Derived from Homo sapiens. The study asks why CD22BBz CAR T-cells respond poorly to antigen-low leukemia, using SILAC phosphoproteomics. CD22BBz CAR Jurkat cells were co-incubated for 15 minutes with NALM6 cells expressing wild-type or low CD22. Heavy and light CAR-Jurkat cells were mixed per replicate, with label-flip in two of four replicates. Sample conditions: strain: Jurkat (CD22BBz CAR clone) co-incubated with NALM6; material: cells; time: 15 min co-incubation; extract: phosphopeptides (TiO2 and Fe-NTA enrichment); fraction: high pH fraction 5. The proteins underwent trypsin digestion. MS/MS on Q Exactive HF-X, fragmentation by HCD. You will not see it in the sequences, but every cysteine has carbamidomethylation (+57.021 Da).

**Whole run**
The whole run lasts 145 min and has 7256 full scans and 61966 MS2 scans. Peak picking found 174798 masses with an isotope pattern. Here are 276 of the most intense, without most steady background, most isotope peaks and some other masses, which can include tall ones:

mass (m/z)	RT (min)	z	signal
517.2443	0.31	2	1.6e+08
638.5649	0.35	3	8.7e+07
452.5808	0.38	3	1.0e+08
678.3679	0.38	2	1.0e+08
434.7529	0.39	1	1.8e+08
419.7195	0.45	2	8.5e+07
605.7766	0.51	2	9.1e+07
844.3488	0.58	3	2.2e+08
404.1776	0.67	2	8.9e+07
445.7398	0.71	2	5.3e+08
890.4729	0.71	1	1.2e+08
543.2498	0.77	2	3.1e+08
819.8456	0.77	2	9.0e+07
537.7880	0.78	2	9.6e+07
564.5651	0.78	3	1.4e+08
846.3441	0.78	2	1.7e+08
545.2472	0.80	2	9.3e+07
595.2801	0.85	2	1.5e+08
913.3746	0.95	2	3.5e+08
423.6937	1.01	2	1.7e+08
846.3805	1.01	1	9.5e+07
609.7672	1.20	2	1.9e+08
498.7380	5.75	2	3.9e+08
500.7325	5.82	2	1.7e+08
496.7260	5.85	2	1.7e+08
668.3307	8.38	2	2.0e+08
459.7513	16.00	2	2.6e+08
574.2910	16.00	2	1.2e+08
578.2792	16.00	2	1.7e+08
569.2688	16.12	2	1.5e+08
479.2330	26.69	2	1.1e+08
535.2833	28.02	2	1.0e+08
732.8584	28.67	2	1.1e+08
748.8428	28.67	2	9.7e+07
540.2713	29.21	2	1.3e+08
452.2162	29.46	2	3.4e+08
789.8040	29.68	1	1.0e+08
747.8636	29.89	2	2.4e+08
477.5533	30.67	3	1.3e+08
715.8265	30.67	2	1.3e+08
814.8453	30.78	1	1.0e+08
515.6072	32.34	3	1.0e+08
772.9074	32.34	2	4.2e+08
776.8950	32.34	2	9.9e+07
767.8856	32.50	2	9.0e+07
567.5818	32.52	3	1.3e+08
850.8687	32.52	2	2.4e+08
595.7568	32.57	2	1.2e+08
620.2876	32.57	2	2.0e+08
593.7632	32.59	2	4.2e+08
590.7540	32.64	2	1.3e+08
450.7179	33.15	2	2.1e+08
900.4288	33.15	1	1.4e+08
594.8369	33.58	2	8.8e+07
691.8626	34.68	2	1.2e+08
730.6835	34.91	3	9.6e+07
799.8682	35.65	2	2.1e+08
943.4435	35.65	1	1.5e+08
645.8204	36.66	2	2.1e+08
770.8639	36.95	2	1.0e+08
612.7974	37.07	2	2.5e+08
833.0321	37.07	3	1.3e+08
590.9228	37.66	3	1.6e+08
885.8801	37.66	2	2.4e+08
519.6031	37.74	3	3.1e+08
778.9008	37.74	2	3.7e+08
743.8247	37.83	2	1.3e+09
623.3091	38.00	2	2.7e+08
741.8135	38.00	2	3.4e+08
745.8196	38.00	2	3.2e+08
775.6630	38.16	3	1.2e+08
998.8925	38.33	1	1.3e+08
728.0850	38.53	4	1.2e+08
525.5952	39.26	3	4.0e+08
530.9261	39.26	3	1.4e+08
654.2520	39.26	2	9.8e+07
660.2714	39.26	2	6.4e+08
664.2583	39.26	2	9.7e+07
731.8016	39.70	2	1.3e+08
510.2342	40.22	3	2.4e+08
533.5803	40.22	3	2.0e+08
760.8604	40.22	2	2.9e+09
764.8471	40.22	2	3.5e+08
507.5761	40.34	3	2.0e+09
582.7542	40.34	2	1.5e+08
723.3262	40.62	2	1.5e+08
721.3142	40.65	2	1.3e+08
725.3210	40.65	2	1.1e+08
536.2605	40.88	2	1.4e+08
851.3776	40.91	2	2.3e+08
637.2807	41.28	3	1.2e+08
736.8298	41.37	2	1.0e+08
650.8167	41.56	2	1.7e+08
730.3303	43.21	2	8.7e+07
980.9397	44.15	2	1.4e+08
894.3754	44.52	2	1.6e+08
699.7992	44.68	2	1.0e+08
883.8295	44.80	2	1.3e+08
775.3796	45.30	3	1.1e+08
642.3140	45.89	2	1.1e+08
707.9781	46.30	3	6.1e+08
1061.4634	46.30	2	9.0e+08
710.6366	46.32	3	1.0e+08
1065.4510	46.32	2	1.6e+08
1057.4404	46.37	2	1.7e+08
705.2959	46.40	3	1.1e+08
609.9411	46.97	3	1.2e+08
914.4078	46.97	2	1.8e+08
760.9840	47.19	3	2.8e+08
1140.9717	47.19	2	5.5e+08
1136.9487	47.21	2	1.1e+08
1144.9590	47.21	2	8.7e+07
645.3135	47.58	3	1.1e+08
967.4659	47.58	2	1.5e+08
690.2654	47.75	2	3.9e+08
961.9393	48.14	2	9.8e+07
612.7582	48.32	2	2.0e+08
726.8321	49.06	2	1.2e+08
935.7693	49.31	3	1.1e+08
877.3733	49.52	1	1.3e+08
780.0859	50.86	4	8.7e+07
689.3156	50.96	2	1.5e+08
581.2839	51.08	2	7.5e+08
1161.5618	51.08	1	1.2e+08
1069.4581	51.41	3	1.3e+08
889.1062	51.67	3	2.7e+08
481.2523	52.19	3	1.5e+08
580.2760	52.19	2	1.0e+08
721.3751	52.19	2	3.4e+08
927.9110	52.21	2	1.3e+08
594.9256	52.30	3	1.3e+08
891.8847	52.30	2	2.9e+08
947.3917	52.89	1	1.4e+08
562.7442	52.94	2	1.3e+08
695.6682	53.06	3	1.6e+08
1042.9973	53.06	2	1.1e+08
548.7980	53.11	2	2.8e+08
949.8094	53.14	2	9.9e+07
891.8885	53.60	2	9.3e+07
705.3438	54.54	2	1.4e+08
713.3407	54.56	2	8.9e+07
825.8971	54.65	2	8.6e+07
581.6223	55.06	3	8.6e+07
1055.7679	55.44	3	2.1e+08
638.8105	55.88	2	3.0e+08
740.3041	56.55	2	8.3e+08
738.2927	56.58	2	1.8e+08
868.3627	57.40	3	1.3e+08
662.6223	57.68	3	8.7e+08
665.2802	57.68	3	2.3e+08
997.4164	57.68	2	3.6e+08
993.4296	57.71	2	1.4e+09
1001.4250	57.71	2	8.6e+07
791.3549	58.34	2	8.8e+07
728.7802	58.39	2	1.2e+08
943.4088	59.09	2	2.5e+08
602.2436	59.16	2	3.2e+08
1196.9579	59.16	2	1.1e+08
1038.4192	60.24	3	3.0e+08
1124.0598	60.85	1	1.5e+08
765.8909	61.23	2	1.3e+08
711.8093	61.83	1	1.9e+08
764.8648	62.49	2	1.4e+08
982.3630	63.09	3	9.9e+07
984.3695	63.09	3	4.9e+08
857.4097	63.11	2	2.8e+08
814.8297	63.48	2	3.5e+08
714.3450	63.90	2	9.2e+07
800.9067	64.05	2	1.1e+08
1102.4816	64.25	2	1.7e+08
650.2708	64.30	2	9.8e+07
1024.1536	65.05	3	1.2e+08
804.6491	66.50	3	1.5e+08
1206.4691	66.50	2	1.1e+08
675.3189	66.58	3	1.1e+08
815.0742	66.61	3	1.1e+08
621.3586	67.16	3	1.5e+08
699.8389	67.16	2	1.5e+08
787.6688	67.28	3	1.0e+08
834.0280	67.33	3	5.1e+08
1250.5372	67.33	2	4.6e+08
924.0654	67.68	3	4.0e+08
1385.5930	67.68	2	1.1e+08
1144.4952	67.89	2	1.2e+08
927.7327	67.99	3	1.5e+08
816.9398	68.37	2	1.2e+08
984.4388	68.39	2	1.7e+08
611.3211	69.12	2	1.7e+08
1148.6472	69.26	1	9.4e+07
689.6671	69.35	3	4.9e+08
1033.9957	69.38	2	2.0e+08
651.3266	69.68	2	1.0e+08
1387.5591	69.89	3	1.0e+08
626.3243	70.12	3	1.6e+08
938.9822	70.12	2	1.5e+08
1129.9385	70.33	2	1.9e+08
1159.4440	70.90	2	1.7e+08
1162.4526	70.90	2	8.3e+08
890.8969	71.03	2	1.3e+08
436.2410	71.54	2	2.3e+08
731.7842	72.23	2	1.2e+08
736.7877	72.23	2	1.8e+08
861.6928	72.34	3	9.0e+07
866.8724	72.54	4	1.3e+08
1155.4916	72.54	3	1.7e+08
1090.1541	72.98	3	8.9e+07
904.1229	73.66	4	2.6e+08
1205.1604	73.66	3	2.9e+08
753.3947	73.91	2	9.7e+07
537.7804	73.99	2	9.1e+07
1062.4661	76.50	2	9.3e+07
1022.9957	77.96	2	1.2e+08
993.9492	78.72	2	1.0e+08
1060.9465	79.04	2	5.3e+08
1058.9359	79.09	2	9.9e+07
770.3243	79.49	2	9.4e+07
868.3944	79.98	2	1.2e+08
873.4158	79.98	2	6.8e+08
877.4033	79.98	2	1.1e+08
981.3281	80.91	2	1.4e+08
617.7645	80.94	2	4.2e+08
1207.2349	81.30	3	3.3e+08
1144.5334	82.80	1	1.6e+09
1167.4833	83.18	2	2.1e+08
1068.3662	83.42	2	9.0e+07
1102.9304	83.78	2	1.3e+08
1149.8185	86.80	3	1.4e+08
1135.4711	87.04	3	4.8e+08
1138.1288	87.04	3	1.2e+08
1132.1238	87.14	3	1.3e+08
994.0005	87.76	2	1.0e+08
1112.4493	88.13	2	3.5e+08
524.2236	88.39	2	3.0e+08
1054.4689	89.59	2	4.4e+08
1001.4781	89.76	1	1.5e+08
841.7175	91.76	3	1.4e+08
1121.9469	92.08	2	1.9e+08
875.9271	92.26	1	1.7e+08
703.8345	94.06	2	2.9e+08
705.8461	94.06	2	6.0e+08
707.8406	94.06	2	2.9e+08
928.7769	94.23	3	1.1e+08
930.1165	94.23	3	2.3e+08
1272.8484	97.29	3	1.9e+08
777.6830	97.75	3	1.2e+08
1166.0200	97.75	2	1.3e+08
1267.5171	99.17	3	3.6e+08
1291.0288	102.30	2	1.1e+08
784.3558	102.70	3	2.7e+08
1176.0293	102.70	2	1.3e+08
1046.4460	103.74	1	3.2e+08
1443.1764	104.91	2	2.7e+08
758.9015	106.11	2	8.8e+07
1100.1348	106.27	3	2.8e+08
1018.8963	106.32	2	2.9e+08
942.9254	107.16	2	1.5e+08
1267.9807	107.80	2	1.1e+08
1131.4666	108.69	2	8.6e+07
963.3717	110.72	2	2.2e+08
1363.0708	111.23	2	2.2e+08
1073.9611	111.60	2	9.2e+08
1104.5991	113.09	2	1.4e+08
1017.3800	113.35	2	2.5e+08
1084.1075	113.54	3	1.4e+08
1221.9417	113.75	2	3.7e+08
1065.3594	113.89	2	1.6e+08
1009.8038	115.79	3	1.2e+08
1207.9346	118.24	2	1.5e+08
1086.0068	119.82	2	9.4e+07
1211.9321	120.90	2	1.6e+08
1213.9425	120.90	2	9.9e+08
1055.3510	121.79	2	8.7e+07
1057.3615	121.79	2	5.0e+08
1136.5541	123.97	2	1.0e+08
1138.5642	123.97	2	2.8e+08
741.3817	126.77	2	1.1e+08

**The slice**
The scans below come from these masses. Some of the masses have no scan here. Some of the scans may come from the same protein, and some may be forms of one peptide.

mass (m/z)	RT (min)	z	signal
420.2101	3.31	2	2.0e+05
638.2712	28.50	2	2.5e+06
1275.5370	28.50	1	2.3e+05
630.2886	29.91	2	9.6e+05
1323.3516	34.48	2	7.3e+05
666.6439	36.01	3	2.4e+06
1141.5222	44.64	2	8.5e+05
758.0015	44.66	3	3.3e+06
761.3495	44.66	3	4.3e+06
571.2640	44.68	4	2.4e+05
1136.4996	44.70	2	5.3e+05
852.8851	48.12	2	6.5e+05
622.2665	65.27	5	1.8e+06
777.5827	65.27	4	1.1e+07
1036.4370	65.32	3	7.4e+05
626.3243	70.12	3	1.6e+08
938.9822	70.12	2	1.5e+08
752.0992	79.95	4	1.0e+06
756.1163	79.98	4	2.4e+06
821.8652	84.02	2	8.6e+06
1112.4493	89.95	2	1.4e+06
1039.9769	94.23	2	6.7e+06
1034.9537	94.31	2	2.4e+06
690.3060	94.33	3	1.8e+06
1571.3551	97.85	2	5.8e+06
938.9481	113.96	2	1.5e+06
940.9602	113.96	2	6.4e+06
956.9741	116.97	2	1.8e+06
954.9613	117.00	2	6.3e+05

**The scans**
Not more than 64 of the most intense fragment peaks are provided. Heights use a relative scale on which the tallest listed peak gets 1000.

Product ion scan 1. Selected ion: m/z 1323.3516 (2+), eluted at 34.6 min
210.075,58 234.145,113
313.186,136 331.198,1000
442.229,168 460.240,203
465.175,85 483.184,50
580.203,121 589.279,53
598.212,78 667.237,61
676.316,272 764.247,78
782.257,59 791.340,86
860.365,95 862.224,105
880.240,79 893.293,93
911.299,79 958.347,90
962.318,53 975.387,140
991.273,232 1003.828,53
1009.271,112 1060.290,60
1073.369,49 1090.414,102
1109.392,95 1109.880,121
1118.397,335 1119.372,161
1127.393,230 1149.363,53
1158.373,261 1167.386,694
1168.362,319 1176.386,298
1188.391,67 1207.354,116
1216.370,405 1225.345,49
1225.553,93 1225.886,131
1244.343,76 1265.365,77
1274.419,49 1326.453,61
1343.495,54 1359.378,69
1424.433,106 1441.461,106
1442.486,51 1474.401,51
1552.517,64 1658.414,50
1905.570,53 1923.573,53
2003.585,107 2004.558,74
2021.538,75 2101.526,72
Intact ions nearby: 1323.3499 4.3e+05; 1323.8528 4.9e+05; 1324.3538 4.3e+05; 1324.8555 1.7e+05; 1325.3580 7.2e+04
Fragment ions:
234.15  y2 +SK
331.20  y3 +P
460.24  y4 +E
589.28  y5 +E
676.32  y6 +S
791.34  y7 +D
958.35  y8 +S[Phospho]
1073.37  y9 +D
1188.39  y10 +D
483.18  b4
598.21  b5 +D
880.24  b7 +S[Phospho]D
1009.27  b8 +E
313.19  y3-H2O
442.23  y4-H2O
860.37  y8-H3PO4
975.39  y9-H3PO4
1090.41  y10-H3PO4
465.18  b4-H2O
580.20  b5-H2O
667.24  b6-H3PO4
782.26  b7-H3PO4
862.22  b7-H2O
911.30  b8-H3PO4
991.27  b8-H2O
Proposed peptide: ESEHDS[Phospho]DES[Phospho]S[Phospho]DDDS[Phospho]DSEEPSK, probability 0.98
Protein: Receptor-type tyrosine-protein phosphatase C (PTPRC, P08575)

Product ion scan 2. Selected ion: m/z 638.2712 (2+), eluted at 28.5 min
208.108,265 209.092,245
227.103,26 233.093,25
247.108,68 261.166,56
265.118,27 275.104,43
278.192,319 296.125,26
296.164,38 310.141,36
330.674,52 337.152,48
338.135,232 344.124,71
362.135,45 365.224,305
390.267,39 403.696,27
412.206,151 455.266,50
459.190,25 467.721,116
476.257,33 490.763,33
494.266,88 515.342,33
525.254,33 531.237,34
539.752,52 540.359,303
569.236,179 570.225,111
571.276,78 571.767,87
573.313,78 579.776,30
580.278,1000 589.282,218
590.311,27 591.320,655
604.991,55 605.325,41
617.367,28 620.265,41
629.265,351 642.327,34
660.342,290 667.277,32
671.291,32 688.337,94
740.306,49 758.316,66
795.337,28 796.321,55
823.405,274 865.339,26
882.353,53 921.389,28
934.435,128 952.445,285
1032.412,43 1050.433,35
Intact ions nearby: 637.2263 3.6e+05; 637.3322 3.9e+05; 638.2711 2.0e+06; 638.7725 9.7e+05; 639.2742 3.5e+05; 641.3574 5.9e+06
Fragment ions:
278.19  y2 +PR[Label:13C(6)]
365.22  y3 +S
494.27  y4 +E
591.32  y5 +P
296.16  y5^2+
758.32  y6 +S[Phospho]
921.39  y7 +Y
1050.43  y8 +E
261.17  y2-NH3
476.26  y4-H2O
573.31  y5-H2O
660.34  y6-H3PO4
740.31  y6-H2O
330.67  y6-H3PO4^2+
823.41  y7-H3PO4
412.21  y7-H3PO4^2+
952.45  y8-H3PO4
1032.41  y8-H2O
525.25  y9-H3PO4^2+
208.11  b2-H2O
209.09  b2-NH3
337.15  b3-H2O
338.14  b3-NH3
589.28  p-H3PO4^2+
629.27  p-H2O^2+
227.10  internal PE
Proposed peptide: QPEYS[Phospho]PESPR[Label:13C(6)], probability 0.99
Protein: Coiled-coil domain-containing protein 86 (CCDC86, Q9H6F5)

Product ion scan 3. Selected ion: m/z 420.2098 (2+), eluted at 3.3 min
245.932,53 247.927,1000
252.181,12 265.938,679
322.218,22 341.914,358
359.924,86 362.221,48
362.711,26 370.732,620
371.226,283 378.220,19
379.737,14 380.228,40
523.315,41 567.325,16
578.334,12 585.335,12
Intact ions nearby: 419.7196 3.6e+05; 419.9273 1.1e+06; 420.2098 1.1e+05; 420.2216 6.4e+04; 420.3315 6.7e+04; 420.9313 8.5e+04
Fragment ions: nothing assigned
Proposed peptide: no peptide assigned

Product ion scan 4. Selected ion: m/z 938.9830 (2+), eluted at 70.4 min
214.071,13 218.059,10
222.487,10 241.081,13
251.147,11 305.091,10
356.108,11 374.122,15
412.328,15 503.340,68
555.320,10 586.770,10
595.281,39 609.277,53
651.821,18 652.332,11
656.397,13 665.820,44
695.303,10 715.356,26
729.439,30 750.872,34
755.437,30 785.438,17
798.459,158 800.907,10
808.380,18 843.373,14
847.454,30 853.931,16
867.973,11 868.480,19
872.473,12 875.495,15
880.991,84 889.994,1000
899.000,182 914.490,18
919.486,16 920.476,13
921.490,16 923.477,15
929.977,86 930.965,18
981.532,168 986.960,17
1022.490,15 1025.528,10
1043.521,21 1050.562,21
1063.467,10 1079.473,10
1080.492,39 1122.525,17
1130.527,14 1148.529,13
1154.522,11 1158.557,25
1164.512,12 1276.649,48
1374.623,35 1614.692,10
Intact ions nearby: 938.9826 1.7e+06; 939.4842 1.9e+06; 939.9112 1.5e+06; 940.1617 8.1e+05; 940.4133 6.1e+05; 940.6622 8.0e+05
Fragment ions:
555.32  y5
755.44  y7 +SL
981.53  y9 +PE
1148.53  y10 +S[Phospho]
1374.62  y12 +PE
853.93  y15^2+ +GLR[Label:13C(6)]
503.34  b5
729.44  b7 +PE
1122.53  b10 +S[Phospho]PE
251.15  y2-NH3
1050.56  y10-H3PO4
1130.53  y10-H2O
1276.65  y12-H3PO4
798.46  b8-H3PO4
889.99  p-H3PO4^2+
929.98  p-H2O^2+
Proposed peptide: LGGLR[Label:13C(6)]PES[Phospho]PESLTSVSR[Label:13C(6)], probability 0.85
Protein: Coiled-coil domain-containing protein 86 (CCDC86, Q9H6F5)

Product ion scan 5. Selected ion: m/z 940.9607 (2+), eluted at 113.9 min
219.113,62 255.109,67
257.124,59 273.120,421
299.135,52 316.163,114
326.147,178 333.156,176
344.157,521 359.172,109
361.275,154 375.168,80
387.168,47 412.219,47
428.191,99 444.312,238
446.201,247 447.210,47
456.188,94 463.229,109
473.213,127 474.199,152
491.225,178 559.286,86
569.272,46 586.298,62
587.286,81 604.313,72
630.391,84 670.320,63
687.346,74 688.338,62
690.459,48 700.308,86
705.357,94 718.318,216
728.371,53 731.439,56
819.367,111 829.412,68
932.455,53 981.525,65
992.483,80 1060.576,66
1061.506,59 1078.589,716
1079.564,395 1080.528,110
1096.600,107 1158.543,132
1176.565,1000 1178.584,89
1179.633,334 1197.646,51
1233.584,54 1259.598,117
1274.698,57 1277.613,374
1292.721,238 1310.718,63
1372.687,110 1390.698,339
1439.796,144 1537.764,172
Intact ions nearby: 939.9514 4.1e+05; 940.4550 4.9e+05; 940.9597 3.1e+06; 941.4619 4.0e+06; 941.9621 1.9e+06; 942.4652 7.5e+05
Fragment ions:
361.28  y3 +PLK[Label:2H(4)]
728.37  y5 +WT[Phospho]
829.41  y6 +T
992.48  y7 +Y
1176.57  y9 +PS
1277.61  y10 +T
1390.70  y11 +L
1537.76  y12 +F
273.12  b3 +SAN
344.16  b4 +A
491.23  b5 +F
604.31  b6 +L
705.36  b7 +T
444.31  y4-H3PO4
630.39  y5-H3PO4
731.44  y6-H3PO4
1061.51  y8-H2O
1078.59  y9-H3PO4
1179.63  y10-H3PO4
1259.60  y10-H2O
1292.72  y11-H3PO4
1372.69  y11-H2O
1439.80  y12-H3PO4
255.11  b3-H2O
326.15  b4-H2O
473.21  b5-H2O
474.20  b5-NH3
586.30  b6-H2O
587.29  b6-NH3
687.35  b7-H2O
688.34  b7-NH3
316.16  a4
463.23  a5
932.46  p-NH3^2+
219.11  internal AF
257.12  internal ANA
333.16  internal NAF
Proposed peptide: SANAFLTPSYTWT[Phospho]PLK[Label:2H(4)], probability 0.99
Protein: Disks large-associated protein 5 (DLGAP5, Q15398)

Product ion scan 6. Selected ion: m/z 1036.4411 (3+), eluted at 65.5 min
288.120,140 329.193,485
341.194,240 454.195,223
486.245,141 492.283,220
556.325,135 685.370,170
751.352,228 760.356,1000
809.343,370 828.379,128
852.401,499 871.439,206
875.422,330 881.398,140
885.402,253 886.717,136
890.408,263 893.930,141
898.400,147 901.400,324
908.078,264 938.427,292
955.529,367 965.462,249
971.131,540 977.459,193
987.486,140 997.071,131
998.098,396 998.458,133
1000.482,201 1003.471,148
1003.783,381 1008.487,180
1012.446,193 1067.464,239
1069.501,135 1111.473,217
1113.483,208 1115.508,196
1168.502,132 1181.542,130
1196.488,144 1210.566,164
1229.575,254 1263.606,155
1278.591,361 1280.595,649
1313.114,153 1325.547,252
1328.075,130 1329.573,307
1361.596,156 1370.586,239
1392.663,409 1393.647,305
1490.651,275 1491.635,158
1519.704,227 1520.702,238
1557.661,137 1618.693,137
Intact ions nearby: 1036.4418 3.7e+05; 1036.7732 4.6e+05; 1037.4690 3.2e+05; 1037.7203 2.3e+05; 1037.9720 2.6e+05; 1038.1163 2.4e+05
Fragment ions:
341.19  y3 +HGK
828.38  y7
809.34  y14^2+
1181.54  y20^2+
1278.59  y22^2+ +PP
288.12  b3 +TGE
1361.60  b12
1490.65  b13 +E
1012.45  y9-H3PO4
1210.57  y11-H3PO4
1519.70  y14-H3PO4
760.36  y14-H3PO4^2+
1229.58  y22-H3PO4^2+
454.20  b5-H3PO4
1263.61  b12-H3PO4
1392.66  b13-H3PO4
1003.78  p-H3PO4^3+
1520.70  y14-H3PO4 13C
Proposed peptide: TGEPS[Phospho]PPHDILHEPPDVVS[Phospho]DDEKDHGK, probability 0.90
Protein: RalA-binding protein 1 (RALBP1, Q15311)

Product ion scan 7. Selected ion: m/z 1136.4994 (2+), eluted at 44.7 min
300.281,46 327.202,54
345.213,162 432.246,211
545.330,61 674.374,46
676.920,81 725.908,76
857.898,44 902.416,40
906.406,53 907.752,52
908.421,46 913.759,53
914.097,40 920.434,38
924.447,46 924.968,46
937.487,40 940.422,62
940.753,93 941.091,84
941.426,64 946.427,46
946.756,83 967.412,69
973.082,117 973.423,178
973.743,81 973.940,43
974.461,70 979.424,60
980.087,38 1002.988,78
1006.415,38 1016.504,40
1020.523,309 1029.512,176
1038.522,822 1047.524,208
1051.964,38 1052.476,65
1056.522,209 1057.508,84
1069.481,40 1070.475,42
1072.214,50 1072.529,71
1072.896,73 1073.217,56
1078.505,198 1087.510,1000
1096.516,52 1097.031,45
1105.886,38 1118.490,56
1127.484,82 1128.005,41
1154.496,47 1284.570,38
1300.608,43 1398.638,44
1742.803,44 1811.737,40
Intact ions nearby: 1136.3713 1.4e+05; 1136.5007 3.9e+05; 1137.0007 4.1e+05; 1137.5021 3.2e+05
Fragment ions:
345.21  y3 +PTK
432.25  y4 +S
545.33  y5 +I
674.37  y6 +E
1154.50  y10
937.49  b9
1118.49  b10 +T[Phospho]
327.20  y3-H2O
1056.52  y10-H3PO4
1020.52  b10-H3PO4
1284.57  b12-H3PO4
1087.51  p-H3PO4^2+
1127.48  p-H2O^2+
Proposed peptide: VEHGSGLTRT[Phospho]PS[Phospho]SEEISPTK, probability 0.55; or VEHGSGLTRT[Phospho]PSS[Phospho]EEISPTK, probability 0.20; or VEHGS[Phospho]GLTRTPS[Phospho]SEEISPTK, probability 0.05
Positional isomers that this scan does not fully resolve.
Protein: RalA-binding protein 1 (RALBP1, Q15311), if the peptide is right

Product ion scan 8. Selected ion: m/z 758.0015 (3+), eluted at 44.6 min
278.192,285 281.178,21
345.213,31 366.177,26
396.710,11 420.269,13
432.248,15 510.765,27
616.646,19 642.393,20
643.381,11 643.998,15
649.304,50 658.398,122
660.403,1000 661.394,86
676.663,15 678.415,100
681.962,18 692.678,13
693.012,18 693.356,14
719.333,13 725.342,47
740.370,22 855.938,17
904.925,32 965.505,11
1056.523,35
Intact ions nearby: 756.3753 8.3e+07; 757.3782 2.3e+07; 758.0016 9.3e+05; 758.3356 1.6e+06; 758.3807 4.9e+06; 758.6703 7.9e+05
Fragment ions:
345.21  y3 +PTK
432.25  y4 +S
681.96  y18^3+
366.18  b3 +VEH
1056.52  y10-H3PO4
904.93  y17-H3PO4^2+
510.77  b10-H3PO4^2+
725.34  p-H3PO4^3+
Proposed peptide: VEHGSGLTRT[Phospho]PSS[Phospho]EEISPTK, probability 0.10; or VEHGSGLTRT[Phospho]PS[Phospho]SEEISPTK, probability 0.10; or VEHGS[Phospho]GLTRTPSS[Phospho]EEISPTK, probability 0.10; or VEHGS[Phospho]GLTRTPS[Phospho]SEEISPTK, probability 0.05
Positional isomers that this scan does not fully resolve.
Protein: RalA-binding protein 1 (RALBP1, Q15311), if the peptide is right

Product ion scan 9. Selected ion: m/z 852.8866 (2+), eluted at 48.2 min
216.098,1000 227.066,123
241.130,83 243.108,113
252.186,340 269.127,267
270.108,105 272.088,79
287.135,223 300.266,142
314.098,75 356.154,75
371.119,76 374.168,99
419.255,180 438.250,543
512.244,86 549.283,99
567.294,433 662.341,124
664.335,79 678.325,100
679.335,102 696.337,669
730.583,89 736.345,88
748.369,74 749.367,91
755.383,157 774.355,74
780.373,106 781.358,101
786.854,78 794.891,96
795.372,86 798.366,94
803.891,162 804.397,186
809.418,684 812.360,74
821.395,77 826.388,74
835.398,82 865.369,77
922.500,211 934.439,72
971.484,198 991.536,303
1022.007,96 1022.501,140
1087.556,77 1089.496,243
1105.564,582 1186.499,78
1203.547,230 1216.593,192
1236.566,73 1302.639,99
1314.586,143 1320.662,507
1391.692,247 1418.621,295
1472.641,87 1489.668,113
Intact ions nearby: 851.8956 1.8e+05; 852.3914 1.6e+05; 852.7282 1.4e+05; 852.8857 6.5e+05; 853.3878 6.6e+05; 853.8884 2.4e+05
Fragment ions:
252.19  y2 +TK[Label:2H(4)]
438.25  y4 +GE
567.29  y5 +E
696.34  y6 +E
809.42  y7 +L
922.50  y8 +I
1089.50  y9 +S[Phospho]
1203.55  y10 +N
1418.62  y12 +SQ
1489.67  y13 +A
216.10  b2 +NT
287.14  b3 +A
374.17  b4 +S
549.28  y5-H2O
678.33  y6-H2O
991.54  y9-H3PO4
1105.56  y10-H3PO4
1186.50  y10-NH3
1314.59  y11-NH3
1320.66  y12-H3PO4
1391.69  y13-H3PO4
1472.64  y13-NH3
736.35  y13-H2O^2+
786.85  y14-H2O^2+
269.13  b3-H2O
270.11  b3-NH3
356.15  b4-H2O
798.37  b8-H3PO4
803.89  p-H3PO4^2+
243.11  internal QN
804.40  p-H3PO4^2+ 13C
Proposed peptide: NTASQNS[Phospho]ILEEGETK[Label:2H(4)], probability 0.99
Protein: Disks large-associated protein 5 (DLGAP5, Q15398)

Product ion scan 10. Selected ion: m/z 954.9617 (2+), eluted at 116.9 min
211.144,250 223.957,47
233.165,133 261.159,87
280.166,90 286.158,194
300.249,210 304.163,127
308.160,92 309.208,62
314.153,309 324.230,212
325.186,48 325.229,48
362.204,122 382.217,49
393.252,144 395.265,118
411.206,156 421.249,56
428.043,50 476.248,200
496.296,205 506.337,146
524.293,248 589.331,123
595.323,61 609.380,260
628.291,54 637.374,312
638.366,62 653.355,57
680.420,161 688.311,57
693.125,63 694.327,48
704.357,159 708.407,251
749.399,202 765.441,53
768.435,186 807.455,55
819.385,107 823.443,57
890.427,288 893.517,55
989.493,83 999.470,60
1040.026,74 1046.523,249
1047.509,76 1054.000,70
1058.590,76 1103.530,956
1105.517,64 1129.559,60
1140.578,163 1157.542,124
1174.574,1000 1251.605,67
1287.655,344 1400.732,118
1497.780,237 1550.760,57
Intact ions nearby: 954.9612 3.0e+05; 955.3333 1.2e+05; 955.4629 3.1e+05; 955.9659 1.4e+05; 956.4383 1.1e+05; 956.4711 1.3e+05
Fragment ions:
261.16  y2 +NK
362.20  y3 +T
476.25  y4 +N
589.33  y5 +I
704.36  y6 +D
819.39  y7 +D
890.43  y8 +A
989.49  y9 +V
1046.52  y10 +G
1103.53  y11 +G
1174.57  y12 +A
1287.66  y13 +L
1400.73  y14 +L
1497.78  y15 +P
749.40  y15^2+
1157.54  y12-NH3
314.15  b3-H3PO4
411.21  b4-H3PO4
524.29  b5-H3PO4
637.37  b6-H3PO4
708.41  b7-H3PO4
765.44  b8-H3PO4
211.14  internal LP
324.23  internal LPL
395.27  internal PLLA
Proposed peptide: MS[Phospho]LPLLAGGVADDINTNK, probability 0.99
Protein: Disks large-associated protein 5 (DLGAP5, Q15398)

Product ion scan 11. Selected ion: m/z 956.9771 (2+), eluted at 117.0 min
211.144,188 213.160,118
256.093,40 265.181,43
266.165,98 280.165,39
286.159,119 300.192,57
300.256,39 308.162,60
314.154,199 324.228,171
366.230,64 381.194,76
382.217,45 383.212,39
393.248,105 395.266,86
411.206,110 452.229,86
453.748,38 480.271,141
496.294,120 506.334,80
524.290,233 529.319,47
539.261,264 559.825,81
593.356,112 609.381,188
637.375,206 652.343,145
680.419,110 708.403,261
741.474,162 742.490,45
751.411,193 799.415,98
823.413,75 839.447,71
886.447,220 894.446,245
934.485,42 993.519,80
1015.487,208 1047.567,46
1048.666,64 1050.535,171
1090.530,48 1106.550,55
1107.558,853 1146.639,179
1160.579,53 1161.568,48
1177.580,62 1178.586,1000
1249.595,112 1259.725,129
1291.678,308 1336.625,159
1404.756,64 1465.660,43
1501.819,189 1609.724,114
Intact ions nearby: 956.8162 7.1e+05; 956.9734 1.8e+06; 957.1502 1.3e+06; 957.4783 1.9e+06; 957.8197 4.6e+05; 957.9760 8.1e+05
Against scan 10, the neutral mass is about 4.03 Da heavier. Shifted by that mass: that scan's y3 to 366.23, y4 to 480.27, y5 to 593.36, y7 to 823.41, y8 to 894.45.
Fragment ions:
265.18  y2 +NK[Label:2H(4)]
366.23  y3 +T
480.27  y4 +N
593.36  y5 +I
823.41  y7 +DD
894.45  y8 +A
993.52  y9 +V
1050.54  y10 +G
1107.56  y11 +G
1178.59  y12 +A
1291.68  y13 +L
1404.76  y14 +L
1501.82  y15 +P
751.41  y15^2+
1090.53  b11
1160.58  y12-H2O
1161.57  y12-NH3
314.15  b3-H3PO4
411.21  b4-H3PO4
524.29  b5-H3PO4
637.38  b6-H3PO4
708.40  b7-H3PO4
211.14  internal LP
324.23  internal LPL
395.27  internal PLLA
Proposed peptide: MS[Phospho]LPLLAGGVADDINTNK[Label:2H(4)], probability 0.99
Protein: Disks large-associated protein 5 (DLGAP5, Q15398)

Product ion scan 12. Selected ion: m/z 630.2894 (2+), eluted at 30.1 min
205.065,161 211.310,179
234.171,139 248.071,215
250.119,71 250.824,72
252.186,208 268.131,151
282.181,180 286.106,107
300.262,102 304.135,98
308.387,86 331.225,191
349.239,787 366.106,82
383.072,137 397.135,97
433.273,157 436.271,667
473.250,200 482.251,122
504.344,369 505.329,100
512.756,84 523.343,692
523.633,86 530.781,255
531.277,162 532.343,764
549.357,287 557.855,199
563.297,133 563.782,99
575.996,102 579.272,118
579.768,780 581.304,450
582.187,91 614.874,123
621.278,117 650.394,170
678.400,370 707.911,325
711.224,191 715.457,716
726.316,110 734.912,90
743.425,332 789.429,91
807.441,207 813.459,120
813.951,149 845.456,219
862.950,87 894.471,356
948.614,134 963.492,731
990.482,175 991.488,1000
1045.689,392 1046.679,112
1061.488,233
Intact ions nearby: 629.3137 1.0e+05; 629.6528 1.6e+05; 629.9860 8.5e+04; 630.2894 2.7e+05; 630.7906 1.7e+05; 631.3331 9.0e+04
Fragment ions:
252.19  y2 +TK[Label:2H(4)]
349.24  y3 +P
436.27  y4 +S
549.36  y5 +I
678.40  y6 +E
807.44  y7 +E
894.47  y8 +S
579.77  y10^2+ +PS[Phospho]
366.11  b3 +TPS[Phospho]
582.19  b5 +SE
711.22  b6 +E
234.17  y2-H2O
331.23  y3-H2O
789.43  y7-H2O
963.49  y9-H3PO4
482.25  y9-H3PO4^2+
530.78  y10-H3PO4^2+
268.13  b3-H3PO4
581.30  p-H3PO4^2+
621.28  p-H2O^2+
Proposed peptide: TPS[Phospho]SEEISPTK[Label:2H(4)], probability 0.98
Protein: RalA-binding protein 1 (RALBP1, Q15311)

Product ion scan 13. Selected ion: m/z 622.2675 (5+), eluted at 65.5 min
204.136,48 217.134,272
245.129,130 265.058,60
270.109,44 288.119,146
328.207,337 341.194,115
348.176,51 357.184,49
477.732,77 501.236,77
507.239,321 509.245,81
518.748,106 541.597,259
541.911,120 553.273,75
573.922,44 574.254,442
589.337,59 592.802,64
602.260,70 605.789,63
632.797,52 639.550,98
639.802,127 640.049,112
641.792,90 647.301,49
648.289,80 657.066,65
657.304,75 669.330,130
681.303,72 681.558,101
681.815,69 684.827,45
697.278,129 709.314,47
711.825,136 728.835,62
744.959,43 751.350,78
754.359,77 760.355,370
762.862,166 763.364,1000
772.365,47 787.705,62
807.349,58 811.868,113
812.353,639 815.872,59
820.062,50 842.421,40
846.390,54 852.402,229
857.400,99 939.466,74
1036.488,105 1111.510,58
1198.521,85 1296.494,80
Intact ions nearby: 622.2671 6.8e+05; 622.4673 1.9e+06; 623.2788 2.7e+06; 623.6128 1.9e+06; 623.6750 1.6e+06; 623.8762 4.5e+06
Fragment ions:
204.14  y2 +GK
341.19  y3 +H
357.18  y6^2+ +EKD
288.12  b3 +TGE
681.30  b12^2+
348.18  y6-H2O^2+
1111.51  y10-H3PO4
605.79  y11-H3PO4^2+
711.83  y13-H3PO4^2+
760.36  y14-H3PO4^2+
270.11  b3-H2O
507.24  b10-H3PO4^2+
Proposed peptide: TGEPS[Phospho]PPHDILHEPPDVVS[Phospho]DDEKDHGK, probability 0.90
Protein: RalA-binding protein 1 (RALBP1, Q15311)

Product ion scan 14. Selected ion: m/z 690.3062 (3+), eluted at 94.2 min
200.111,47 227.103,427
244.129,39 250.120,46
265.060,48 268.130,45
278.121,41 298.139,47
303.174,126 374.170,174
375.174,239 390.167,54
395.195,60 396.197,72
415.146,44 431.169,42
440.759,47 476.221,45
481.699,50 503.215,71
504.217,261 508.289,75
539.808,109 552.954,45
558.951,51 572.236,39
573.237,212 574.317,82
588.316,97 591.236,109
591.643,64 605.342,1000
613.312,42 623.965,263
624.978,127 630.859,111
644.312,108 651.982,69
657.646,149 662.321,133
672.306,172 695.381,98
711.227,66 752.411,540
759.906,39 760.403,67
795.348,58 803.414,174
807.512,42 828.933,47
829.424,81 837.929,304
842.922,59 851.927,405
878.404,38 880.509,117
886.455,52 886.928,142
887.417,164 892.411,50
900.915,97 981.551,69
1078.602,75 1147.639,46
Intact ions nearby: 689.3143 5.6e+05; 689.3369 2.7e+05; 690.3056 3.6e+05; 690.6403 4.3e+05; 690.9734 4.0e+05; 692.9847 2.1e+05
Fragment ions:
508.29  y4
605.34  y5 +P
303.17  y5^2+
752.41  y6 +F
880.51  y7 +K
440.76  y7^2+
981.55  y8 +T
1078.60  y9 +P
539.81  y9^2+
711.23  b6
588.32  y5-NH3
1147.64  y10-H3PO4
574.32  y10-H3PO4^2+
630.86  y11-H3PO4^2+
695.38  y12-H3PO4^2+
759.91  y13-H3PO4^2+
803.41  y14-H3PO4^2+
886.93  y15-H3PO4^2+
268.13  b3-H3PO4
657.65  p-H3PO4^3+
265.06  internal PS[Phospho]
760.40  y13-H3PO4^2+ 13C
Proposed peptide: TPS[Phospho]SEEIS[Phospho]PTKFPGLYR, probability 0.65; or T[Phospho]PSSEEIS[Phospho]PTKFPGLYR, probability 0.30; or TPSS[Phospho]EEIS[Phospho]PTKFPGLYR, probability 0.05
Positional isomers that this scan does not fully resolve.
Protein: RalA-binding protein 1 (RALBP1, Q15311)

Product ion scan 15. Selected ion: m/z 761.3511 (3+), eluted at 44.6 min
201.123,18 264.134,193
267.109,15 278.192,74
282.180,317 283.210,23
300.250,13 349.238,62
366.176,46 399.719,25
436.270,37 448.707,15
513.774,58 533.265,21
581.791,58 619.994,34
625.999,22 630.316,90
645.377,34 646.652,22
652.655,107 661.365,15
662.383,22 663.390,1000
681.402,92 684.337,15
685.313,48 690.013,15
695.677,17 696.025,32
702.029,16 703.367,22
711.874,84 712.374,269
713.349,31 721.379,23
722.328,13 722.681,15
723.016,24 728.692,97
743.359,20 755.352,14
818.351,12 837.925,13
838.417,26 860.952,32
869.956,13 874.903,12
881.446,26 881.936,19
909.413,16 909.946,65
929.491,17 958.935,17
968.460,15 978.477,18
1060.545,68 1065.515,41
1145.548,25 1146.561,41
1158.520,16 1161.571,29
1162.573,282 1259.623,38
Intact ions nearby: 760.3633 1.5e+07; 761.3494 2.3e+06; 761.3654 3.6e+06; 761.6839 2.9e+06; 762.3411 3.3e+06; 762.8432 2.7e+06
Fragment ions:
349.24  y3 +PTK[Label:2H(4)]
436.27  y4 +S
1158.52  y10
958.94  y17^2+
685.31  y18^3+ +H
366.18  b3 +VEH
661.37  y6-NH3
1060.55  y10-H3PO4
837.93  y15-H3PO4^2+
909.95  y17-H3PO4^2+
978.48  y18-H3PO4^2+
513.77  b10-H3PO4^2+
818.35  b15-H3PO4^2+
874.90  b16-H3PO4^2+
201.12  a2
728.69  p-H3PO4^3+
755.35  p-H2O^3+
Proposed peptide: VEHGSGLTR[Label:13C(6)]T[Phospho]PSS[Phospho]EEISPTK[Label:2H(4)], probability 0.30; or VEHGSGLTR[Label:13C(6)]T[Phospho]PS[Phospho]SEEISPTK[Label:2H(4)], probability 0.30; or VEHGSGLT[Phospho]R[Label:13C(6)]TPSS[Phospho]EEISPTK[Label:2H(4)], probability 0.05; or VEHGS[Phospho]GLTR[Label:13C(6)]TPSS[Phospho]EEISPTK[Label:2H(4)], probability 0.05
Positional isomers that this scan does not fully resolve.
Protein: RalA-binding protein 1 (RALBP1, Q15311), if the peptide is right

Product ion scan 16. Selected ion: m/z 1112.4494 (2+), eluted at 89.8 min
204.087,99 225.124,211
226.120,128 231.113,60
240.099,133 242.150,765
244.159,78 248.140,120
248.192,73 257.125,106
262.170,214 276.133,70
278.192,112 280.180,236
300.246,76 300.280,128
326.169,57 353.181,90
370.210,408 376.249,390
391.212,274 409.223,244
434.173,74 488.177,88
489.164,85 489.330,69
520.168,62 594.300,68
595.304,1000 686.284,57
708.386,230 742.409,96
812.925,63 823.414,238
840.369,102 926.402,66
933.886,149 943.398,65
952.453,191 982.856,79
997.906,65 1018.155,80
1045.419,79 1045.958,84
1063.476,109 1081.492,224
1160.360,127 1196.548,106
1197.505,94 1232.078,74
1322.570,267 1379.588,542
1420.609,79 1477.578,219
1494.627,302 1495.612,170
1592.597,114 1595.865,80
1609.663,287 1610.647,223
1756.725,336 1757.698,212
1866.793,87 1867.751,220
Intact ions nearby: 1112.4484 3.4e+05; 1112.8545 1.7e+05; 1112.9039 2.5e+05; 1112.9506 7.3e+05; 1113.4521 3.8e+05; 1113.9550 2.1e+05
Fragment ions:
280.18  y2 +EK[Label:2H(4)]
409.22  y3 +E
595.30  y4 +W
708.39  y5 +I
823.41  y6 +D
952.45  y7 +E
1081.49  y8 +E
1477.58  y12
1592.60  y13 +D
242.15  b2 +IQ
370.21  b3 +Q
262.17  y2-H2O
391.21  y3-H2O
1322.57  y11-H3PO4
1379.59  y12-H3PO4
1494.63  y13-H3PO4
1609.66  y14-H3PO4
1756.73  y15-H3PO4
225.12  b2-NH3
353.18  b3-NH3
1045.42  b10-H3PO4
1063.48  p-H3PO4^2+
248.14  internal QF-CO
257.13  internal QQ
276.13  internal QF
Proposed peptide: IQQFDDGGS[Phospho]DEEDIWEEK[Label:2H(4)], probability 0.99
Protein: Serine/threonine-protein phosphatase 6 regulatory subunit 3 (PPP6R3, Q5H9R7)

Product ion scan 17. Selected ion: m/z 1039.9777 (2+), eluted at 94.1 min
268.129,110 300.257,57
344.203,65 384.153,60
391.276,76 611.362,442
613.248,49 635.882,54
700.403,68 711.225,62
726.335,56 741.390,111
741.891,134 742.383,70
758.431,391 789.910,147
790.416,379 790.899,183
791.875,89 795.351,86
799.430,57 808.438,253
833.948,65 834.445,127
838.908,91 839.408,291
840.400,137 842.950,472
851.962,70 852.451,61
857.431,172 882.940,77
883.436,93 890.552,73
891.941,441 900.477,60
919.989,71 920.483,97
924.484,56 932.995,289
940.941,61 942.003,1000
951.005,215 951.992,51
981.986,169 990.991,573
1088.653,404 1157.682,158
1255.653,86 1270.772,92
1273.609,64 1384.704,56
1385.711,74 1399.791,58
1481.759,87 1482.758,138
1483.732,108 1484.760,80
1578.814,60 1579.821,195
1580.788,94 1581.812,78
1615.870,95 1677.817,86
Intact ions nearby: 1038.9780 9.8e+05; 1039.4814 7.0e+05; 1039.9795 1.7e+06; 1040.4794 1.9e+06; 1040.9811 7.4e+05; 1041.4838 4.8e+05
Fragment ions:
344.20  y2 +YR[Label:13C(6)]
611.36  y5 +PGL
758.43  y6 +F
890.55  y7 +K[Label:2H(4)]
1088.65  y9 +PT
1255.65  y10 +S[Phospho]
857.43  y14^2+
711.23  b6
1157.68  y10-H3PO4
635.88  y11-H3PO4^2+
1399.79  y12-H3PO4
700.40  y12-H3PO4^2+
1615.87  y14-H3PO4
808.44  y14-H3PO4^2+
891.94  y15-H3PO4^2+
268.13  b3-H3PO4
613.25  b6-H3PO4
726.34  b7-H3PO4
990.99  p-H3PO4^2+
Proposed peptide: TPS[Phospho]SEEIS[Phospho]PTK[Label:2H(4)]FPGLYR[Label:13C(6)], probability 0.65; or T[Phospho]PSSEEIS[Phospho]PTK[Label:2H(4)]FPGLYR[Label:13C(6)], probability 0.35
Positional isomers that this scan does not fully resolve.
Protein: RalA-binding protein 1 (RALBP1, Q15311)

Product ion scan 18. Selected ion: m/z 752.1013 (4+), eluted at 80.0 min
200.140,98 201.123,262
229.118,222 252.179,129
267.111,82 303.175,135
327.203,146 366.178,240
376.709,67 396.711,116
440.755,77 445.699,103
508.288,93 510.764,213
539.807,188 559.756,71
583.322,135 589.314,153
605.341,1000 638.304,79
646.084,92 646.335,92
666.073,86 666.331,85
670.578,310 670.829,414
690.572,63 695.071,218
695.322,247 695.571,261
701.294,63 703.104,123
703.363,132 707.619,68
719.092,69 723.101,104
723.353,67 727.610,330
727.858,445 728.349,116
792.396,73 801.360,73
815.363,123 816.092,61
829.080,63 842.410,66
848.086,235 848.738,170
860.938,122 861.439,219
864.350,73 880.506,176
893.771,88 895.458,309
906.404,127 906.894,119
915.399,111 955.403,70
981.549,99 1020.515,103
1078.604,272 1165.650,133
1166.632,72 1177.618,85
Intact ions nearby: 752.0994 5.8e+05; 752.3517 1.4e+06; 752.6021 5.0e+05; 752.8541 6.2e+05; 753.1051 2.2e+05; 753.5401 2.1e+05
Fragment ions:
508.29  y4
605.34  y5 +P
303.18  y5^2+
376.71  y6^2+ +F
880.51  y7 +K
440.76  y7^2+
981.55  y8 +T
1078.60  y9 +P
539.81  y9^2+
1165.65  y10 +S
583.32  y10^2+
695.07  y24^4+
229.12  b2 +VE
366.18  b3 +H
559.76  b10^2+
895.46  y16-H3PO4^2+
1020.52  b10-H3PO4
510.76  b10-H3PO4^2+
915.40  b17-H3PO4^2+
955.40  b17-H2O^2+
201.12  a2
727.61  p-H3PO4^4+
267.11  internal EH
327.20  internal PTK
695.32  y24^4+ 13C
695.57  y24^4+ 13C2
727.86  p-H3PO4^4+ 13C
Proposed peptide: VEHGSGLTRT[Phospho]PSS[Phospho]EEISPTKFPGLYR, probability 0.30; or VEHGSGLTRT[Phospho]PS[Phospho]SEEISPTKFPGLYR, probability 0.20; or VEHGS[Phospho]GLTRTPSS[Phospho]EEISPTKFPGLYR, probability 0.15; or VEHGS[Phospho]GLTRTPS[Phospho]SEEISPTKFPGLYR, probability 0.10
Positional isomers that this scan does not fully resolve.
Protein: RalA-binding protein 1 (RALBP1, Q15311), if the peptide is right

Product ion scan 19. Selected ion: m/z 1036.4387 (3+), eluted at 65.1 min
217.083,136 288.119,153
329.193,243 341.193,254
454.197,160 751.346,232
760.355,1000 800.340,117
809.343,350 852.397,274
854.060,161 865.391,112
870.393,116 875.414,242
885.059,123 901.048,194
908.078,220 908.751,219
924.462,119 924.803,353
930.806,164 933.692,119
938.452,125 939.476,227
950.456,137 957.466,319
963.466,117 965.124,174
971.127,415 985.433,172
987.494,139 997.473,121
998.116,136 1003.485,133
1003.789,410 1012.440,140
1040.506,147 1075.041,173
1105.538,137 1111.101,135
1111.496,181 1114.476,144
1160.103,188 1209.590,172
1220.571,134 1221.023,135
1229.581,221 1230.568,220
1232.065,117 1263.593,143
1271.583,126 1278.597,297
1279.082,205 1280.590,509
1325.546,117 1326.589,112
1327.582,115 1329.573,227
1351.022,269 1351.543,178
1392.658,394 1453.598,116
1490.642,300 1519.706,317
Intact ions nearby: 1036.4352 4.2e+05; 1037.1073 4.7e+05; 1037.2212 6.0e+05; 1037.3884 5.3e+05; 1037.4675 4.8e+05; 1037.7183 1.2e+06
The same precursor as scan 6 and at about the same time. Recurring here: scan 6's b3, b13, y3 and y14^2+.
Fragment ions:
341.19  y3 +HGK
809.34  y14^2+
288.12  b3 +TGE
1490.64  b13
1012.44  y9-H3PO4
1111.50  y10-H3PO4
1519.71  y14-H3PO4
760.36  y14-H3PO4^2+
800.34  y14-H2O^2+
1229.58  y22-H3PO4^2+
454.20  b5-H3PO4
1263.59  b12-H3PO4
1392.66  b13-H3PO4
950.46  b18-H3PO4^2+
1003.79  p-H3PO4^3+
Proposed peptide: TGEPS[Phospho]PPHDILHEPPDVVS[Phospho]DDEKDHGK, probability 0.90
Protein: RalA-binding protein 1 (RALBP1, Q15311)

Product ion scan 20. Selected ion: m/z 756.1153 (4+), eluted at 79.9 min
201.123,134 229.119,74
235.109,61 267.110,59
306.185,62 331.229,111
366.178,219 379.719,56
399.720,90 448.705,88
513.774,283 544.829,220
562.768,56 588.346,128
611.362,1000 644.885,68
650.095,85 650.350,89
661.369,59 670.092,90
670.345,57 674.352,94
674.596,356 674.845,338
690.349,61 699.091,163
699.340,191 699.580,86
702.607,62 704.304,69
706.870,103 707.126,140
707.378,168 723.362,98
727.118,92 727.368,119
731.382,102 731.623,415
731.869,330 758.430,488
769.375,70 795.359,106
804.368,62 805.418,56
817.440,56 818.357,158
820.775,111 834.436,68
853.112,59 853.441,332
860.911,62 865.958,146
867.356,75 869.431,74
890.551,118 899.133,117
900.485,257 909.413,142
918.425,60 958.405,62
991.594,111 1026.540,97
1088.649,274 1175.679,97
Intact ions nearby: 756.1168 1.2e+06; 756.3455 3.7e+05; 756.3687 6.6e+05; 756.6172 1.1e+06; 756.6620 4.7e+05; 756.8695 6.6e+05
Fragment ions:
611.36  y5
306.19  y5^2+
758.43  y6 +F
379.72  y6^2+
890.55  y7 +K[Label:2H(4)]
991.59  y8 +T
1088.65  y9 +P
544.83  y9^2+
1175.68  y10 +S
588.35  y10^2+
644.89  y11^2+ +I
817.44  y14^2+ +SEE
699.09  y24^4+
229.12  b2 +VE
366.18  b3 +H
562.77  b10^2+
867.36  b15^2+
804.37  b21^3+
900.49  y16-H3PO4^2+
1026.54  b10-H3PO4
513.77  b10-H3PO4^2+
818.36  b15-H3PO4^2+
918.43  b17-H3PO4^2+
958.41  b17-H2O^2+
201.12  a2
731.62  p-H3PO4^4+
267.11  internal EH
331.23  internal PTK[Label:2H(4)]
699.34  y24^4+ 13C
731.87  p-H3PO4^4+ 13C
Proposed peptide: VEHGSGLTR[Label:13C(6)]T[Phospho]PS[Phospho]SEEISPTK[Label:2H(4)]FPGLYR[Label:13C(6)], probability 0.35; or VEHGSGLTR[Label:13C(6)]T[Phospho]PSS[Phospho]EEISPTK[Label:2H(4)]FPGLYR[Label:13C(6)], probability 0.20; or VEHGS[Phospho]GLTR[Label:13C(6)]TPS[Phospho]SEEISPTK[Label:2H(4)]FPGLYR[Label:13C(6)], probability 0.15; or VEHGSGLT[Phospho]R[Label:13C(6)]TPS[Phospho]SEEISPTK[Label:2H(4)]FPGLYR[Label:13C(6)], probability 0.05
Positional isomers that this scan does not fully resolve.
Protein: RalA-binding protein 1 (RALBP1, Q15311), if the peptide is right

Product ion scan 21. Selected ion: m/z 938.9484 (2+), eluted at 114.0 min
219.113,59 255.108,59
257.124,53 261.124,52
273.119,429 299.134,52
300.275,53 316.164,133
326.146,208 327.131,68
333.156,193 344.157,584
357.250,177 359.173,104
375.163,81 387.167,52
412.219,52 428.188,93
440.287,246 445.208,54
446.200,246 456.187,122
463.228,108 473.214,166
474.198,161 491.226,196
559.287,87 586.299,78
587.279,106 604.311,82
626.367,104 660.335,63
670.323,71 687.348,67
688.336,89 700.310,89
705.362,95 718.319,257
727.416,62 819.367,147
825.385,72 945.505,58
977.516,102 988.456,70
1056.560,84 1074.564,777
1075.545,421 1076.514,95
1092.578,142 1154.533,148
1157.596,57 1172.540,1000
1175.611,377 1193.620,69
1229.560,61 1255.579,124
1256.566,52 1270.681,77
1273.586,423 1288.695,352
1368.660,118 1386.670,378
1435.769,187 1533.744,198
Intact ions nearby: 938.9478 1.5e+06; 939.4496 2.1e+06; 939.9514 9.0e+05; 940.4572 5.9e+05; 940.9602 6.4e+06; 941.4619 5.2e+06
Compared with scan 5, this peptide measures about 4.02 Da lighter. Shared peaks include scan 5's b3, b4, b5, b6 and b7. Moved by the same mass: scan 5's y3 to 357.25, y6 to 825.39, y7 to 988.46, y9 to 1172.54, y10 to 1273.59.
Fragment ions:
357.25  y3 +PLK
825.39  y6 +TWT[Phospho]
988.46  y7 +Y
1172.54  y9 +PS
1273.59  y10 +T
1386.67  y11 +L
1533.74  y12 +F
273.12  b3 +SAN
344.16  b4 +A
491.23  b5 +F
604.31  b6 +L
705.36  b7 +T
440.29  y4-H3PO4
626.37  y5-H3PO4
727.42  y6-H3PO4
977.52  y8-H3PO4
1074.56  y9-H3PO4
1154.53  y9-H2O
1175.61  y10-H3PO4
1255.58  y10-H2O
1256.57  y10-NH3
1288.70  y11-H3PO4
1368.66  y11-H2O
1435.77  y12-H3PO4
255.11  b3-H2O
326.15  b4-H2O
327.13  b4-NH3
473.21  b5-H2O
474.20  b5-NH3
586.30  b6-H2O
587.28  b6-NH3
687.35  b7-H2O
688.34  b7-NH3
316.16  a4
463.23  a5
219.11  internal AF
257.12  internal ANA
333.16  internal NAF
Proposed peptide: SANAFLTPSYTWT[Phospho]PLK, probability 0.99
Protein: Disks large-associated protein 5 (DLGAP5, Q15398)

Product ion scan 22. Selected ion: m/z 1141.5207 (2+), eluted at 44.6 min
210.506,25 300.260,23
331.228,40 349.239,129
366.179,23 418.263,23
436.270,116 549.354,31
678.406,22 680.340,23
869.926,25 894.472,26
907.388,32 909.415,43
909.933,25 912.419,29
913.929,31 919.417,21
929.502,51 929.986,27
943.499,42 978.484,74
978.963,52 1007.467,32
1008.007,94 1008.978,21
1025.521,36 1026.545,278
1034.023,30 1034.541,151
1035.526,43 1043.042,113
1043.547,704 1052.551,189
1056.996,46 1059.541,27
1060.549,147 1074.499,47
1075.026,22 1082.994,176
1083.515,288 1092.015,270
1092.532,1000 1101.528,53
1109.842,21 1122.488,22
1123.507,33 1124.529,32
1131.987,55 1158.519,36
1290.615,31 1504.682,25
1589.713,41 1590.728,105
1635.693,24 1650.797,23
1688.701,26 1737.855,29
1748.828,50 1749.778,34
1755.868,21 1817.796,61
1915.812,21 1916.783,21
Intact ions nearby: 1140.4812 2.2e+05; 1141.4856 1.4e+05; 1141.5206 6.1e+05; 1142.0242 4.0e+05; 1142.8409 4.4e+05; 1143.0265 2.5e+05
Against scan 12, this peptide measures about 1022.46 Da heavier. Shared peaks include scan 12's y3, y4, y5, y6 and y8.
Fragment ions:
349.24  y3 +PTK[Label:2H(4)]
436.27  y4 +S
549.35  y5 +I
678.41  y6 +E
894.47  y8 +SE
1158.52  y10 +PS[Phospho]
366.18  b3 +VEH
680.34  b7
943.50  b9 +TR[Label:13C(6)]
1124.53  b10 +T[Phospho]
331.23  y3-H2O
418.26  y4-H2O
1060.55  y10-H3PO4
909.93  y17-H3PO4^2+
978.48  y18-H3PO4^2+
1082.99  y19-H2O^2+
1026.55  b10-H3PO4
1290.62  b12-H3PO4
1635.69  b15-H3PO4
1748.83  b16-H3PO4
1915.81  b17-H2O
1916.78  b17-NH3
1092.53  p-H3PO4^2+
Proposed peptide: VEHGSGLTR[Label:13C(6)]T[Phospho]PS[Phospho]SEEISPTK[Label:2H(4)], probability 0.85; or VEHGSGLT[Phospho]R[Label:13C(6)]TPS[Phospho]SEEISPTK[Label:2H(4)], probability 0.10
Positional isomers that this scan does not fully resolve.
Protein: RalA-binding protein 1 (RALBP1, Q15311)

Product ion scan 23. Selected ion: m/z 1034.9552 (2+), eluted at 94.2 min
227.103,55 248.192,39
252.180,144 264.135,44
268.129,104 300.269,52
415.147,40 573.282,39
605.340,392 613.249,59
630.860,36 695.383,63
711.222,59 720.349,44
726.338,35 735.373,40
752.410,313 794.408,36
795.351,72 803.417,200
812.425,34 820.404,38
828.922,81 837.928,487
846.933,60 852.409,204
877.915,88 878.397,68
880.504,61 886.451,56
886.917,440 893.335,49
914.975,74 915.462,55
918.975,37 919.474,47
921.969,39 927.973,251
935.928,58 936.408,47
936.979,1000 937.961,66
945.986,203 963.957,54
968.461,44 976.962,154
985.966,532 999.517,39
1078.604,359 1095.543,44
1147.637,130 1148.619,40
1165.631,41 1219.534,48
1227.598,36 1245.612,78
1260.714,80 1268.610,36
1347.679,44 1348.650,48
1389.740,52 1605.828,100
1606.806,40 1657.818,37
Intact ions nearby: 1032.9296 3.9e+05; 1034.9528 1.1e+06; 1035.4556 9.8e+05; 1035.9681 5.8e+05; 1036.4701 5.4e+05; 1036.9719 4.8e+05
Fragment ions:
605.34  y5
752.41  y6 +F
880.50  y7 +K
1078.60  y9 +PT
1245.61  y10 +S[Phospho]
852.41  y14^2+
711.22  b6
735.37  y6-NH3
1147.64  y10-H3PO4
1227.60  y10-H2O
1260.71  y11-H3PO4
630.86  y11-H3PO4^2+
1389.74  y12-H3PO4
695.38  y12-H3PO4^2+
1605.83  y14-H3PO4
803.42  y14-H3PO4^2+
846.93  y15-H3PO4^2+
886.92  y15-H2O^2+
935.93  y16-NH3^2+
268.13  b3-H3PO4
613.25  b6-H3PO4
726.34  b7-H3PO4
893.34  b8-H3PO4
1219.53  b11-H3PO4
985.97  p-H3PO4^2+
Proposed peptide: T[Phospho]PSSEEIS[Phospho]PTKFPGLYR, probability 0.65; or TPS[Phospho]SEEIS[Phospho]PTKFPGLYR, probability 0.35
Positional isomers that this scan does not fully resolve.
Protein: RalA-binding protein 1 (RALBP1, Q15311)

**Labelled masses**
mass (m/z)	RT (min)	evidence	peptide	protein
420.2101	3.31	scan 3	unlabelled	-
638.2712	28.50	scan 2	QPEYS[Phospho]PESPR[Label:13C(6)]	CCDC86
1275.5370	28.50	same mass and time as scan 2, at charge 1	QPEYS[Phospho]PESPR[Label:13C(6)]	CCDC86
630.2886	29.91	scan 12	TPS[Phospho]SEEISPTK[Label:2H(4)]	RALBP1
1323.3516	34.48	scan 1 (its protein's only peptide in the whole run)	ESEHDS[Phospho]DES[Phospho]S[Phospho]DDDS[Phospho]DSEEPSK	PTPRC (rests on one peptide)
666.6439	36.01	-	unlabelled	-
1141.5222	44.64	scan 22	VEHGSGLTR[Label:13C(6)]T[Phospho]PS[Phospho]SEEISPTK[Label:2H(4)] (site uncertain)	RALBP1
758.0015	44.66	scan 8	VEHGSGLTRT[Phospho]PSS[Phospho]EEISPTK (only a guess)	RALBP1, if the peptide is right
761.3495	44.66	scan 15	VEHGSGLTR[Label:13C(6)]T[Phospho]PSS[Phospho]EEISPTK[Label:2H(4)] (only a guess)	RALBP1, if the peptide is right
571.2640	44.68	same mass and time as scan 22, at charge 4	VEHGSGLTR[Label:13C(6)]T[Phospho]PS[Phospho]SEEISPTK[Label:2H(4)] (site uncertain)	RALBP1
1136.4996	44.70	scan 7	VEHGSGLTRT[Phospho]PS[Phospho]SEEISPTK (uncertain)	RALBP1, if the peptide is right
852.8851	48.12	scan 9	NTASQNS[Phospho]ILEEGETK[Label:2H(4)]	DLGAP5
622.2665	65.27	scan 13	TGEPS[Phospho]PPHDILHEPPDVVS[Phospho]DDEKDHGK	RALBP1
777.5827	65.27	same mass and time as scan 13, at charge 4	TGEPS[Phospho]PPHDILHEPPDVVS[Phospho]DDEKDHGK	RALBP1
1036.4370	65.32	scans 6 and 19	TGEPS[Phospho]PPHDILHEPPDVVS[Phospho]DDEKDHGK	RALBP1
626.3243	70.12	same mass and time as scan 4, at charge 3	LGGLR[Label:13C(6)]PES[Phospho]PESLTSVSR[Label:13C(6)]	CCDC86
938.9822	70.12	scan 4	LGGLR[Label:13C(6)]PES[Phospho]PESLTSVSR[Label:13C(6)]	CCDC86
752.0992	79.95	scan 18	VEHGSGLTRT[Phospho]PSS[Phospho]EEISPTKFPGLYR (only a guess)	RALBP1, if the peptide is right
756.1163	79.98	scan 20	VEHGSGLTR[Label:13C(6)]T[Phospho]PS[Phospho]SEEISPTK[Label:2H(4)]FPGLYR[Label:13C(6)] (only a guess)	RALBP1, if the peptide is right
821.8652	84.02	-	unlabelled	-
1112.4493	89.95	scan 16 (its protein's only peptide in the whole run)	IQQFDDGGS[Phospho]DEEDIWEEK[Label:2H(4)]	PPP6R3 (rests on one peptide)
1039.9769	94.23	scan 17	TPS[Phospho]SEEIS[Phospho]PTK[Label:2H(4)]FPGLYR[Label:13C(6)] (site uncertain)	RALBP1
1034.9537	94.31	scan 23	T[Phospho]PSSEEIS[Phospho]PTKFPGLYR (site uncertain)	RALBP1
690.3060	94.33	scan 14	TPS[Phospho]SEEIS[Phospho]PTKFPGLYR (site uncertain)	RALBP1
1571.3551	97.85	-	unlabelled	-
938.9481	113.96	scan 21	SANAFLTPSYTWT[Phospho]PLK	DLGAP5
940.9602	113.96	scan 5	SANAFLTPSYTWT[Phospho]PLK[Label:2H(4)]	DLGAP5
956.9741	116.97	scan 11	MS[Phospho]LPLLAGGVADDINTNK[Label:2H(4)]	DLGAP5
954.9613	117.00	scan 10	MS[Phospho]LPLLAGGVADDINTNK	DLGAP5

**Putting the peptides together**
- Scans 2 and 4: 2 peptides of Coiled-coil domain-containing protein 86 (CCDC86, Q9H6F5). These scans cover residues 11-27 and 106-115 of its 360 residues.
- Scans 5, 9, 10, 11 and 21: 3 peptides of Disks large-associated protein 5 (DLGAP5, Q15398). These scans cover residues 332-347, 724-741 and 771-785 of its 846 residues.
- Scans 6, 12, 13, 14, 17, 19, 22 and 23: 4 peptides of RalA-binding protein 1 (RALBP1, Q15311). These scans cover residues 18-70 of its 655 residues. Scans 7, 8, 15, 18 and 20 may belong here too.